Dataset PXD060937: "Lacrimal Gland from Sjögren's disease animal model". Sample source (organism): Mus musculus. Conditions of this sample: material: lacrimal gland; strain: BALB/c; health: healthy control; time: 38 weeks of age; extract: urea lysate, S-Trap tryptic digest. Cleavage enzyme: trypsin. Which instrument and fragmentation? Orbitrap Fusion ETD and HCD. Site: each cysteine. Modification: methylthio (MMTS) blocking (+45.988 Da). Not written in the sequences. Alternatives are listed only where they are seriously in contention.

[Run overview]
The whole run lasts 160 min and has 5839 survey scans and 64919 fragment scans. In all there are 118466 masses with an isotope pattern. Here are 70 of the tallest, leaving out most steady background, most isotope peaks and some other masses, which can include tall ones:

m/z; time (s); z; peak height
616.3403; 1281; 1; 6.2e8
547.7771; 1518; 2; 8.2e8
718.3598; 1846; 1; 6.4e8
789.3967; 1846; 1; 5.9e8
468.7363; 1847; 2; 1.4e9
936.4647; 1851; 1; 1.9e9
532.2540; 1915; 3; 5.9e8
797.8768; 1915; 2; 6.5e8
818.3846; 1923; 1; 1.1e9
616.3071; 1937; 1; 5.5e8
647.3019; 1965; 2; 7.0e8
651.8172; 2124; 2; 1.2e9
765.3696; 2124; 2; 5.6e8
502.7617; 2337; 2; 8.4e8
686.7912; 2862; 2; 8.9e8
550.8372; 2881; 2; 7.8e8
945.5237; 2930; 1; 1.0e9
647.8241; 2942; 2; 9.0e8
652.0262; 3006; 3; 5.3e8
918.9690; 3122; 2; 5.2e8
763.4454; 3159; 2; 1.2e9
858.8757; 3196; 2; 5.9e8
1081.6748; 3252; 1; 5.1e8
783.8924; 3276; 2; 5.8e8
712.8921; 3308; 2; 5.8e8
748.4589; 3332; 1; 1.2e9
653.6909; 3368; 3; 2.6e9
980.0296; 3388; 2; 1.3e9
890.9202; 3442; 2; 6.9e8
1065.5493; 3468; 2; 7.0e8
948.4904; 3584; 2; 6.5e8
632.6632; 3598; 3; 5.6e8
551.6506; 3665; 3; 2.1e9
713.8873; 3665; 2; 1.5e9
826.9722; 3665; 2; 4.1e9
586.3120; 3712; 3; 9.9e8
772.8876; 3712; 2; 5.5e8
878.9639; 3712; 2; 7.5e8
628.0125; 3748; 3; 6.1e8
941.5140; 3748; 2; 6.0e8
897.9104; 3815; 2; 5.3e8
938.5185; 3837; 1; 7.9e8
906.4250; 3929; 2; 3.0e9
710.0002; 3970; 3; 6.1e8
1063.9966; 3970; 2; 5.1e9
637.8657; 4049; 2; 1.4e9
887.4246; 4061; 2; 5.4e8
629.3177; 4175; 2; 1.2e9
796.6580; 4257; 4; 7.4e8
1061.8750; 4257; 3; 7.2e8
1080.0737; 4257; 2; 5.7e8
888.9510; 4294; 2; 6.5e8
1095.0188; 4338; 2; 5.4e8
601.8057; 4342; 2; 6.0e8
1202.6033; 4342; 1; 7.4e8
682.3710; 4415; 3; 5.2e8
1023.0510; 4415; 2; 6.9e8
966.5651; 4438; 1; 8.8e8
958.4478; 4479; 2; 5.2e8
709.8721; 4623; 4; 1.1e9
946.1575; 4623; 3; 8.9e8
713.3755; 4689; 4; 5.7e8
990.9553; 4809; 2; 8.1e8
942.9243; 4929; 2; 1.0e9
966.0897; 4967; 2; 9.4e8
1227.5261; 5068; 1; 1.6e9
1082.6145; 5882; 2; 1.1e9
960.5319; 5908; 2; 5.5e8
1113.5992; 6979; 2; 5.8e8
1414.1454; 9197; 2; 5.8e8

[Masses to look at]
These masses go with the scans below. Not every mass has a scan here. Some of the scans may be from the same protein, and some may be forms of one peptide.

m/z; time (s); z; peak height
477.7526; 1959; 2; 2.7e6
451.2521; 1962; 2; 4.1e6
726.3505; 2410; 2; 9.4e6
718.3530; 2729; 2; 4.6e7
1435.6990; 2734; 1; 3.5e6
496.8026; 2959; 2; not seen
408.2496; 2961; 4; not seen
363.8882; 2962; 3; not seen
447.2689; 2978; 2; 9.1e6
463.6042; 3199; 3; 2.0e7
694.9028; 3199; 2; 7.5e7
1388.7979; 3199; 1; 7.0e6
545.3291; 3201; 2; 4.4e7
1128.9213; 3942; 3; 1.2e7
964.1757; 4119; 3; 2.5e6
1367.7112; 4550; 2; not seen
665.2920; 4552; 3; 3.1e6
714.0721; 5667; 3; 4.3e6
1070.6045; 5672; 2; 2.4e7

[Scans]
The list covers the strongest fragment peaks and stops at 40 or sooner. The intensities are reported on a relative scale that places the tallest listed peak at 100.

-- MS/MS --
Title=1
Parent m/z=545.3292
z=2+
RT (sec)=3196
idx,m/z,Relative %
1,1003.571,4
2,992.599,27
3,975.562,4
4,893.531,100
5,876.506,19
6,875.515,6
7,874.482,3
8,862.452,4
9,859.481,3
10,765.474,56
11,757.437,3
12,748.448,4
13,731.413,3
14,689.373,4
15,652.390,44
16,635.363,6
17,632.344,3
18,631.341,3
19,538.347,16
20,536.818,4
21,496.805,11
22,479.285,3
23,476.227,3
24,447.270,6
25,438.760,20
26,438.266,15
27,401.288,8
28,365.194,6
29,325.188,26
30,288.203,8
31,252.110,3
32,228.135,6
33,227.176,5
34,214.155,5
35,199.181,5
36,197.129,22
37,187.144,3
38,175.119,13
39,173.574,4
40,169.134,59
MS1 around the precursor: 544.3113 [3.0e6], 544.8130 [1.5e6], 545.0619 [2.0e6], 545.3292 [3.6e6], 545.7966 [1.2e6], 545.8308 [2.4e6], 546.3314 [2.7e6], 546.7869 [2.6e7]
Fragment annotation:
175.119	y1 +R
288.203	y2 +L
401.288	y3 +I
538.347	y4 +H
652.390	y5 +N
765.474	y6 +I
893.531	y7 +Q
447.270	y7 2+
992.599	y8 +V
496.805	y8 2+
197.129	b2 +PV
325.188	b3 +Q
689.373	b6 +INH
635.363	y5-NH3
748.448	y6-NH3
876.506	y7-NH3
438.760	y7-NH3 2+
169.134	a2
536.818	precursor-NH3 2+
199.181	internal IL-CO
227.176	internal IL
228.135	internal VQ
252.110	internal NH
365.194	internal INH
Interpretation: PVQINHILR
P(correct): 0.99
Not ruled out: nothing close
From: Prominin-2 (Prom2, Q3UUY6)

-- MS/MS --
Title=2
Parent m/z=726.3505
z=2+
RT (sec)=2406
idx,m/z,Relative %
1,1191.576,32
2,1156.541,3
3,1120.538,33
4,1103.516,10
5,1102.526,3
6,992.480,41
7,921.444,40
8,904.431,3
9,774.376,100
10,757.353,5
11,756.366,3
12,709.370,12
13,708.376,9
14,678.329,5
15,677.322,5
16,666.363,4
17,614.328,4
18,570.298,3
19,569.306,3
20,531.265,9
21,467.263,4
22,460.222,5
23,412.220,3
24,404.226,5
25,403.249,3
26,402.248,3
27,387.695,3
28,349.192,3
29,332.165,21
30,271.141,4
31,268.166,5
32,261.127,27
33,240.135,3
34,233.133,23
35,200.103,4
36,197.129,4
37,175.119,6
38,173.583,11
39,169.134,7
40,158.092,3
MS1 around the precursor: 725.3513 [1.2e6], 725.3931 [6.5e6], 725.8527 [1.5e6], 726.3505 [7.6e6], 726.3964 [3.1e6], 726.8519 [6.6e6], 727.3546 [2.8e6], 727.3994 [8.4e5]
Fragment annotation:
175.119	y1 +R
404.226	y4 +AAS
677.322	y7 +GSE
774.376	y8 +P
387.695	y8 2+
921.444	y9 +F
992.480	y10 +A
1120.538	y11 +Q
1191.576	y12 +A
261.127	b2 +M[Oxidation]L
332.165	b3 +A
460.222	b4 +Q
531.265	b5 +A
678.329	b6 +F
158.092	y1-NH3
756.366	y8-H2O
757.353	y8-NH3
1102.526	y11-H2O
1103.516	y11-NH3
197.129	b2-CH4SO
268.166	b3-CH4SO
467.263	b5-CH4SO
614.328	b6-CH4SO
233.133	a2
200.103	internal AQ
271.141	internal AQA
Interpretation: M[Oxidation]LAQAFPGSEAASR
P(correct): 0.99
Not ruled out: nothing close
From: Prominin-2 (Prom2, Q3UUY6)

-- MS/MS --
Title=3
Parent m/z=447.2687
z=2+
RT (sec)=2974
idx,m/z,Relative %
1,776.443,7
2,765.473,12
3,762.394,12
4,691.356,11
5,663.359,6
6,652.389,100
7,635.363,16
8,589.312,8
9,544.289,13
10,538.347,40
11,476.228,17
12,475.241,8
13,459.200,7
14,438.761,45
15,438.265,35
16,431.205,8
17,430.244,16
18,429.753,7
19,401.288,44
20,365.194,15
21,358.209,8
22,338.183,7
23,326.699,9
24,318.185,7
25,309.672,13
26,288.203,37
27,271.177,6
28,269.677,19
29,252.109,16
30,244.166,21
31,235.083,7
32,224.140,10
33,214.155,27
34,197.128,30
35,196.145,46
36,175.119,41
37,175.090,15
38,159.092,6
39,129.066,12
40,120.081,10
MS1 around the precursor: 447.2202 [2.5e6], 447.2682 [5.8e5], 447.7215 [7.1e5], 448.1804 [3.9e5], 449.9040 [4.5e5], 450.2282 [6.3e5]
Relative to scan 1, the neutral mass is about 196.12 Da lighter. The peaks in common include that scan's y1, y2, y3, y4, y5 and y6.
Fragment annotation:
175.119	y1 +R
288.203	y2 +L
401.288	y3 +I
538.347	y4 +H
269.677	y4 2+
652.389	y5 +N
326.699	y5 2+
765.473	y6 +I
271.177	y2-NH3
635.363	y5-NH3
318.185	y5-NH3 2+
224.140	b2-H2O
338.183	b3-H2O
475.241	b4-H2O
476.228	b4-NH3
589.312	b5-NH3
214.155	a2
438.265	precursor-H2O 2+
438.761	precursor-NH3 2+
252.109	internal NH
365.194	internal INH
Interpretation: QINHILR
P(correct): 0.99
Not ruled out: nothing close
From: Prominin-2 (Prom2, Q3UUY6)

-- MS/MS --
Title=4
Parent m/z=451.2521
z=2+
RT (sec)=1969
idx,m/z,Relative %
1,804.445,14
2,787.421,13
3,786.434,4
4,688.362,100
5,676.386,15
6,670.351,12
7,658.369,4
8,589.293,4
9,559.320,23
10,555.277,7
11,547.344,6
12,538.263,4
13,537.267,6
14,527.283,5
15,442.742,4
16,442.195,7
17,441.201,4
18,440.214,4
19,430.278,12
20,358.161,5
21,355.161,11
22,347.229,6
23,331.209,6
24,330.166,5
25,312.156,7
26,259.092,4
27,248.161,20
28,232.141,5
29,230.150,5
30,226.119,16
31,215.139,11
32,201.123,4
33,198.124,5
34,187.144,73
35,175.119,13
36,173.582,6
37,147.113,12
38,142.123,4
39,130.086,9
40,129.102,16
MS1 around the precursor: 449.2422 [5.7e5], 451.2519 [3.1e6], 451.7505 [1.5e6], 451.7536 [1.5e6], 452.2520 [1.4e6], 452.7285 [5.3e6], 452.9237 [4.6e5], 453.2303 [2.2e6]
Fragment annotation:
147.113	y1 +K
248.161	y2 +T
347.229	y3 +V
547.344	y5 +SL
676.386	y6 +E
804.445	y7 +Q
226.119	b2 +PQ
355.161	b3 +E
442.195	b4 +S
555.277	b5 +L
129.102	y1-H2O
130.086	y1-NH3
230.150	y2-H2O
786.434	y7-H2O
787.421	y7-NH3
537.267	b5-H2O
198.124	a2
527.283	a5
442.742	precursor-NH3 2+
312.156	internal ESL-H2O
330.166	internal ESL
Interpretation: PQESLVTK
P(correct): 0.99
Not ruled out: nothing close
From: Prominin-2 (Prom2, Q3UUY6)

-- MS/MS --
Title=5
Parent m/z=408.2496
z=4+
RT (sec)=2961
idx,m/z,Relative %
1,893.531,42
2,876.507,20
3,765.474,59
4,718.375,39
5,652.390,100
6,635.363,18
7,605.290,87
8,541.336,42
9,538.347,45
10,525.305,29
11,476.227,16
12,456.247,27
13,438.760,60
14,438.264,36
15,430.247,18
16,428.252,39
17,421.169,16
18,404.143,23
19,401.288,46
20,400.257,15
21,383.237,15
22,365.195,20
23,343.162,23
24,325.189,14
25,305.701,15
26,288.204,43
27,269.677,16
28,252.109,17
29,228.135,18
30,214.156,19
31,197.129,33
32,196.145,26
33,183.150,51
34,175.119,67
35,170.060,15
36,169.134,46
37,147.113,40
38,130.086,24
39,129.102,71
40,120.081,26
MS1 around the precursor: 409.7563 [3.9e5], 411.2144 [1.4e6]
Relative to scan 1, the neutral mass is about 540.33 Da heavier. The peaks in common include scan 1's y1, y2, y3, y4, y5, y6 and y7.
Fragment annotation:
175.119	y1 +R
288.204	y2 +L
401.288	y3 +I
538.347	y4 +H
269.677	y4 2+
652.390	y5 +N
765.474	y6 +I
383.237	y6 2+
893.531	y7 +Q
428.252	b4
541.336	b5 +L
635.363	y5-NH3
876.507	y7-NH3
438.760	y7-NH3 2+
400.257	a4
169.134	internal PV-CO
197.129	internal PV
228.135	internal VQ
252.109	internal NH
325.189	internal PVQ
365.195	internal INH
Interpretation: LKGELPVQINHILR
P(correct): 0.99
Not ruled out: nothing close
From: Prominin-2 (Prom2, Q3UUY6)

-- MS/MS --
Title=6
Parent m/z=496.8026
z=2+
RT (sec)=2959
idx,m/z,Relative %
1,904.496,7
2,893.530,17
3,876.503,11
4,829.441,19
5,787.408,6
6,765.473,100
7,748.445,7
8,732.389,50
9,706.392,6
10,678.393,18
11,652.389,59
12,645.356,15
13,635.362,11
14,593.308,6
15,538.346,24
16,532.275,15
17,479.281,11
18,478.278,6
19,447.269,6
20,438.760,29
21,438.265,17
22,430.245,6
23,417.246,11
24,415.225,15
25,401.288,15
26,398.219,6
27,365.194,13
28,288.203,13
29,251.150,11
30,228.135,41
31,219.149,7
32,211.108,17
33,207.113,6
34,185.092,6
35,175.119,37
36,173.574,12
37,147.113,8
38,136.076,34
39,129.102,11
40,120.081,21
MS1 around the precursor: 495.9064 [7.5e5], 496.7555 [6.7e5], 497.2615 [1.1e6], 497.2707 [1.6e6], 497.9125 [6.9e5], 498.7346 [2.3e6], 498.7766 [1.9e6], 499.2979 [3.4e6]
Against scan 1, this peptide measures about 97.05 Da lighter. Shared peaks include scan 1's y1, y2, y3, y4, y5, y6, y7 and y7 2+. Moved by the same mass: scan 1's b3 to 228.135 (b2 here).
Fragment annotation:
175.119	y1 +R
288.203	y2 +L
401.288	y3 +I
538.346	y4 +H
652.389	y5 +N
765.473	y6 +I
893.530	y7 +Q
447.269	y7 2+
228.135	b2 +VQ
635.362	y5-NH3
748.445	y6-NH3
876.503	y7-NH3
438.760	y7-NH3 2+
211.108	b2-NH3
251.150	internal HI
365.194	internal INH
478.278	internal INHI
Interpretation: VQINHILR
P(correct): 0.99
Not ruled out: nothing close
From: Prominin-2 (Prom2, Q3UUY6)

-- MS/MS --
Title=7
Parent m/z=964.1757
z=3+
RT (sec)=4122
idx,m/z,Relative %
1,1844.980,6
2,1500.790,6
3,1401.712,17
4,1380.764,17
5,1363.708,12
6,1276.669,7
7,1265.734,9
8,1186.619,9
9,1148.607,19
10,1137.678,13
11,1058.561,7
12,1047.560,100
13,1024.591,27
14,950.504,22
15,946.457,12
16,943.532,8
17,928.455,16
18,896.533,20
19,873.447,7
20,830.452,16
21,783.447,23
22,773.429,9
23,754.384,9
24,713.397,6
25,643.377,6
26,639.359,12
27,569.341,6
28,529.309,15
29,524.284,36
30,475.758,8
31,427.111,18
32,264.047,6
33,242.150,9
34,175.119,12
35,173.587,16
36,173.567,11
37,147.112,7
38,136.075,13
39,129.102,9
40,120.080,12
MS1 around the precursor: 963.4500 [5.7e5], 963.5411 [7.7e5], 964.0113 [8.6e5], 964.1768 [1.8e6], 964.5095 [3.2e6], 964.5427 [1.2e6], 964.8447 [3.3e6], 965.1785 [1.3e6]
Fragment annotation:
175.119	y1 +R
639.359	y5
754.384	y6 +D
950.504	y8 +PV
475.758	y8 2+
1047.560	y9 +P
524.284	y9 2+
1148.607	y10 +T
1276.669	y11 +Q
1363.708	y12 +S
783.447	b8
896.533	b9 +L
1024.591	b10 +Q
1137.678	b11 +L
569.341	b11 2+
1265.734	b13 +GA
1380.764	b14 +D
120.080	b2-NH3 2+
242.150	internal LQ
Interpretation: RVLSQAGALQLGADFSQTPPVDDVLHR
P(correct): 0.99
Not ruled out: nothing close
From: Prominin-2 (Prom2, Q3UUY6)

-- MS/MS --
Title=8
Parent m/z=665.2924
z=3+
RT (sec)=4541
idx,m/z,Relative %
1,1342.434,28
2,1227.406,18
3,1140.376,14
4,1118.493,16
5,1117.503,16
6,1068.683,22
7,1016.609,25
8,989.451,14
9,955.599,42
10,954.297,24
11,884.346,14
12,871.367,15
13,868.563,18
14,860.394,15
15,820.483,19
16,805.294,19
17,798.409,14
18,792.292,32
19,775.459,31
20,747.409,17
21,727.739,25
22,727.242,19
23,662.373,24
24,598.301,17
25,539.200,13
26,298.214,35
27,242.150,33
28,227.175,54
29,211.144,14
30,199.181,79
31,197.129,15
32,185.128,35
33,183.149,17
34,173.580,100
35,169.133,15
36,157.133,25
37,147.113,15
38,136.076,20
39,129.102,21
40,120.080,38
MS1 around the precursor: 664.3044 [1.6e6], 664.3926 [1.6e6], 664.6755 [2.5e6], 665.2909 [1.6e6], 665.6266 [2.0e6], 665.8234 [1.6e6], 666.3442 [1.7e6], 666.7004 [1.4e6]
Fragment annotation:
147.113	y1 +K
539.200	y4 +ENC
805.294	y6 +HE
954.297	y7 +C
1140.376	y8 +W
1227.406	y9 +S
1342.434	y10 +D
792.292	y12 2+ +LQ
884.346	y14 2+ +AL
227.175	b2 +LL
298.214	b3 +A
129.102	y1-H2O
727.242	y11-NH3 2+
199.181	a2
727.739	y11-NH3 2+ 13C
Interpretation: LLALLQDSWCHEENCK
P(correct): 0.99
Not ruled out: nothing close
From: Prominin-2 (Prom2, Q3UUY6)

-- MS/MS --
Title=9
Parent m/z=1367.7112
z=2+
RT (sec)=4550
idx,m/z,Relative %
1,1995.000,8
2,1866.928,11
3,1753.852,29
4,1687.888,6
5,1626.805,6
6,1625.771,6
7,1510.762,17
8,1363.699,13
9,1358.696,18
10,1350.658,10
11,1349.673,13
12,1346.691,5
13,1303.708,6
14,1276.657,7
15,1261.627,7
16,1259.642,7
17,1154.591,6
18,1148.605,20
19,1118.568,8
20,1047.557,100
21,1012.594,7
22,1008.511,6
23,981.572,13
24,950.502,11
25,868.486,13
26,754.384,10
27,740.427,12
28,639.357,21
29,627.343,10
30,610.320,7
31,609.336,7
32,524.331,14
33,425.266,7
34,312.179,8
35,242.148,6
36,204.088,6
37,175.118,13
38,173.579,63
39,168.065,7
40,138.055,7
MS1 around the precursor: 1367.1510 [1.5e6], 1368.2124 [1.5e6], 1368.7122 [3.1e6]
Relative to scan 7, the neutral mass is about 156.10 Da lighter. Recurring here: that scan's y1, y5, y6, y8, y9, y10, y11 and y12. Shifted by that mass: scan 7's b8 to 627.343 (b7 here), b9 to 740.427 (b8 here), b10 to 868.486 (b9 here), b11 to 981.572 (b10 here).
Fragment annotation:
175.118	y1 +R
312.179	y2 +H
425.266	y3 +L
524.331	y4 +V
639.357	y5 +D
754.384	y6 +D
950.502	y8 +PV
1047.557	y9 +P
1148.605	y10 +T
1276.657	y11 +Q
1363.699	y12 +S
1510.762	y13 +F
1625.771	y14 +D
1753.852	y16 +GA
1866.928	y17 +L
1995.000	y18 +Q
1118.568	y21 2+ +GAL
1261.627	y24 2+ +SQA
627.343	b7
740.427	b8 +L
868.486	b9 +Q
981.572	b10 +L
1687.888	b17
1259.642	y11-NH3
609.336	b7-H2O
610.320	b7-NH3
1358.696	precursor-H2O 2+
242.148	internal LQ
Interpretation: VLSQAGALQLGADFSQTPPVDDVLHR
P(correct): 0.99
Not ruled out: nothing close
From: Prominin-2 (Prom2, Q3UUY6)

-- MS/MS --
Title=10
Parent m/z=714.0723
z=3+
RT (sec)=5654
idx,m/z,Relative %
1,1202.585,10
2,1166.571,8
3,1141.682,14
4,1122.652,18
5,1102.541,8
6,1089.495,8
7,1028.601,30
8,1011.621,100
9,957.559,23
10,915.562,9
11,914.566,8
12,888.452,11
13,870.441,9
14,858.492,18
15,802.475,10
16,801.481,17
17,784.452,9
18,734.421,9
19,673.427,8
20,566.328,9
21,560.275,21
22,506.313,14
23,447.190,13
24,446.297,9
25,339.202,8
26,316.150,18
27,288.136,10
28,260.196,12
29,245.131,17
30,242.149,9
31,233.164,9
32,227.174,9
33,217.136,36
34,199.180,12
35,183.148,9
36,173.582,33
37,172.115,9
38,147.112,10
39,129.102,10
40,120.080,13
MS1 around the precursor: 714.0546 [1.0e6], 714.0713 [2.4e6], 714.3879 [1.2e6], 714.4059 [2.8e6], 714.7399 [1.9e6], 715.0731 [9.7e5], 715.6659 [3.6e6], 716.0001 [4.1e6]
Fragment annotation:
147.112	y1 +K
260.196	y2 +L
446.297	y4 +SV
673.427	y6 +NL
801.481	y7 +Q
914.566	y8 +L
1011.621	y9 +P
506.313	y9 2+
245.131	b2 +MI
447.190	b4 +SD
560.275	b5 +L
888.452	b9
129.102	y1-H2O
784.452	y7-NH3
1122.652	y10-NH3
870.441	b9-H2O
217.136	a2
199.180	internal LI-CO
227.174	internal LI
242.149	internal IQ
316.150	internal ISD
339.202	internal IQP
566.328	internal PLQNL
915.562	y8 13C
Interpretation: MISDLIASGIQPLQNLSVLK
P(correct): 0.99
Not ruled out: nothing close
From: Maleylacetoacetate isomerase (Gstz1, Q9WVL0)

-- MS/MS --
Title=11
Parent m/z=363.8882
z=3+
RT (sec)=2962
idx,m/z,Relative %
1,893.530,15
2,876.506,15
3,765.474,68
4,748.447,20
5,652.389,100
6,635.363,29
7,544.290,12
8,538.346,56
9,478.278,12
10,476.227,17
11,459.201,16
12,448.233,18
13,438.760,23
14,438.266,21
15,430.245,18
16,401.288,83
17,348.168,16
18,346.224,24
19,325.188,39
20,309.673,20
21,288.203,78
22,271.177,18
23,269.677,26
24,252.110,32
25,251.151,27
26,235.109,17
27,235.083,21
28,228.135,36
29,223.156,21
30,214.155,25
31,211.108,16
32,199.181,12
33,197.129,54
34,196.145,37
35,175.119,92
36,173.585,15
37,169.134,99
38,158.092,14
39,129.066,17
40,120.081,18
Same neutral mass as scan 1, at another charge, but 4 min earlier. Recurring here: scan 1's b3, y1, y2, y3, y4, y5, y6 and y7.
Fragment annotation:
175.119	y1 +R
288.203	y2 +L
401.288	y3 +I
538.346	y4 +H
269.677	y4 2+
652.389	y5 +N
765.474	y6 +I
893.530	y7 +Q
197.129	b2 +PV
325.188	b3 +Q
158.092	y1-NH3
271.177	y2-NH3
635.363	y5-NH3
748.447	y6-NH3
876.506	y7-NH3
438.760	y7-NH3 2+
169.134	a2
223.156	internal HI-CO
228.135	internal VQ
251.151	internal HI
252.110	internal NH
478.278	internal INHI
Interpretation: PVQINHILR
P(correct): 0.99
Not ruled out: nothing close
From: Prominin-2 (Prom2, Q3UUY6)

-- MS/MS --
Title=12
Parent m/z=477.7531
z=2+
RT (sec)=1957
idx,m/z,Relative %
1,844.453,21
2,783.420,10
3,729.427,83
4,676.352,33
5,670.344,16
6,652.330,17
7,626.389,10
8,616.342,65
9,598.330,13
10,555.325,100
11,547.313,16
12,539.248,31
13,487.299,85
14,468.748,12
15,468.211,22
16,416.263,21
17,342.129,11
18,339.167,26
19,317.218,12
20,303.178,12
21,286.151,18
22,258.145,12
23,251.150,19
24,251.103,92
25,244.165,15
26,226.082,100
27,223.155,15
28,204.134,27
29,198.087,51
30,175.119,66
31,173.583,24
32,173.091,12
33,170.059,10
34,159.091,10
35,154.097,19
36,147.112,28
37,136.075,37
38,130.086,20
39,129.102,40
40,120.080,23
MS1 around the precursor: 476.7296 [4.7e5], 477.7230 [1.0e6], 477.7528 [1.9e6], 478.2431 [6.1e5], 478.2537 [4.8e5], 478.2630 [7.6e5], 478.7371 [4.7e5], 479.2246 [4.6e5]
Fragment annotation:
175.119	y1 +R
303.178	y2 +Q
416.263	y3 +L
487.299	y4 +A
616.342	y5 +E
729.427	y6 +L
226.082	b2 +QD[Dehydrated]
339.167	b3 +L
468.211	b4 +E
539.248	b5 +A
652.330	b6 +L
286.151	y2-NH3
598.330	y5-H2O
198.087	a2
468.748	precursor-H2O 2+
Interpretation: QD[Dehydrated]LEALQR
P(correct): 0.65
Not ruled out: nothing close
From: Prominin-2 (Prom2, Q3UUY6), if the peptide is right

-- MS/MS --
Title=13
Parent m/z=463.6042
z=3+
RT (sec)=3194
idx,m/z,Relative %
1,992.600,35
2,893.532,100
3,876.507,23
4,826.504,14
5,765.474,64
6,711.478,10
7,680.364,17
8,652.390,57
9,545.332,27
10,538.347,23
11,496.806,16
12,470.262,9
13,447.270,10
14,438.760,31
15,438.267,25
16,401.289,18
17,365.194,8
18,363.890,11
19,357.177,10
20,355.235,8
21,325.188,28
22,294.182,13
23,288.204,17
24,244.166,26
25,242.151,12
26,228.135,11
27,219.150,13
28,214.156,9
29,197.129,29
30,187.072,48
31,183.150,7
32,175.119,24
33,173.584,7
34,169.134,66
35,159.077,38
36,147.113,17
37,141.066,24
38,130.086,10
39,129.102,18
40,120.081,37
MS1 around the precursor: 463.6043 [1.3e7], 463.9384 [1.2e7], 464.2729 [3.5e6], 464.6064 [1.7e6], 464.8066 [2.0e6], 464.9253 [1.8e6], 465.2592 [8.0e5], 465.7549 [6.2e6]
Compared with scan 5, this peptide measures about 241.18 Da lighter. The peaks in common include scan 5's y1, y2, y3, y4, y5, y6 and y7. Shifted by that mass: that scan's b4 to 187.072 (b2 here).
Fragment annotation:
175.119	y1 +R
288.204	y2 +L
401.289	y3 +I
538.347	y4 +H
652.390	y5 +N
765.474	y6 +I
893.532	y7 +Q
447.270	y7 2+
992.600	y8 +V
496.806	y8 2+
545.332	y9 2+ +P
363.890	y9 3+
187.072	b2 +GE
876.507	y7-NH3
438.760	y7-NH3 2+
159.077	a2
169.134	internal PV-CO
197.129	internal PV
214.156	internal QI-CO
228.135	internal VQ
242.151	internal QI
325.188	internal PVQ
365.194	internal INH
Interpretation: GELPVQINHILR
P(correct): 0.99
Not ruled out: nothing close
From: Prominin-2 (Prom2, Q3UUY6)

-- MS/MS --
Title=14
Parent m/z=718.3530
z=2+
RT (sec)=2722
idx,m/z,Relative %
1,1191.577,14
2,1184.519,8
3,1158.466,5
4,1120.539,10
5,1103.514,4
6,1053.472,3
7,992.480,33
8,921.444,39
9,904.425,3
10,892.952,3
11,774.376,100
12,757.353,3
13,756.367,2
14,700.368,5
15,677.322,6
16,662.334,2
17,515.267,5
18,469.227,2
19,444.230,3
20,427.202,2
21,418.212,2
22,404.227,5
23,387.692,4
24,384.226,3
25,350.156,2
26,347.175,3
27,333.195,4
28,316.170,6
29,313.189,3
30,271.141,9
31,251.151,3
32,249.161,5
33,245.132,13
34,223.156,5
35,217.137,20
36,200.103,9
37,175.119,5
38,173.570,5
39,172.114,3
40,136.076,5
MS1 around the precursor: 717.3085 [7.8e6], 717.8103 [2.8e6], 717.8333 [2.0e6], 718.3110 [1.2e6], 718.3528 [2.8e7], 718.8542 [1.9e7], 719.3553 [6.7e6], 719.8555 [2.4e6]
Relative to scan 2, the neutral mass is about 16.00 Da lighter. The peaks in common include scan 2's y4, y7, y8, y8 2+, y9, y10, y11 and y12. Moved by the same mass: that scan's b2 to 245.132, b3 to 316.170, b4 to 444.230, b5 to 515.267, b6 to 662.334.
Fragment annotation:
175.119	y1 +R
404.227	y4 +AAS
677.322	y7 +GSE
774.376	y8 +P
387.692	y8 2+
921.444	y9 +F
992.480	y10 +A
1120.539	y11 +Q
1191.577	y12 +A
245.132	b2 +ML
316.170	b3 +A
444.230	b4 +Q
515.267	b5 +A
662.334	b6 +F
1103.514	b11
756.367	y8-H2O
757.353	y8-NH3
904.425	y9-NH3
427.202	b4-NH3
217.137	a2
200.103	internal AQ
271.141	internal AQA
313.189	internal LAQ
384.226	internal LAQA
418.212	internal AQAF
Interpretation: MLAQAFPGSEAASR
P(correct): 0.99
Not ruled out: nothing close
From: Prominin-2 (Prom2, Q3UUY6)

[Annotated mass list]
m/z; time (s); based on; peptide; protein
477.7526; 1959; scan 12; QD[Dehydrated]LEALQR (uncertain); Prom2, if the peptide is right
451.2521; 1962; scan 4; PQESLVTK; Prom2
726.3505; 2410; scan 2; M[Oxidation]LAQAFPGSEAASR; Prom2
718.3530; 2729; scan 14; MLAQAFPGSEAASR; Prom2
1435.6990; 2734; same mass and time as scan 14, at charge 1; MLAQAFPGSEAASR; Prom2
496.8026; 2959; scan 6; VQINHILR; Prom2
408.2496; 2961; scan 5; LKGELPVQINHILR; Prom2
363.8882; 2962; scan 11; PVQINHILR; Prom2
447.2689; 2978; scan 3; QINHILR; Prom2
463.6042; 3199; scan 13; GELPVQINHILR; Prom2
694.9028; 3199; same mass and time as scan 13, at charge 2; GELPVQINHILR; Prom2
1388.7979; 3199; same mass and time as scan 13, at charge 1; GELPVQINHILR; Prom2
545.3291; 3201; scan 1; PVQINHILR; Prom2
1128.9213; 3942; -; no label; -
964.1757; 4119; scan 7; RVLSQAGALQLGADFSQTPPVDDVLHR; Prom2
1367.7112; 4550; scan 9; VLSQAGALQLGADFSQTPPVDDVLHR; Prom2
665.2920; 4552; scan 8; LLALLQDSWCHEENCK; Prom2
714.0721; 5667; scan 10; MISDLIASGIQPLQNLSVLK; Gstz1
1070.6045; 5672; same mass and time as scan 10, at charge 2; MISDLIASGIQPLQNLSVLK; Gstz1

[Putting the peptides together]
- Scans 1, 2, 3, 4, 5, 6, 7, 8, 9, 11, 13 and 14: 10 peptides of Prominin-2 (Prom2, Q3UUY6). These scans cover residues 294-336, 387-400, 676-683 and 712-725 of its 835 residues. Scan 12 may belong here too.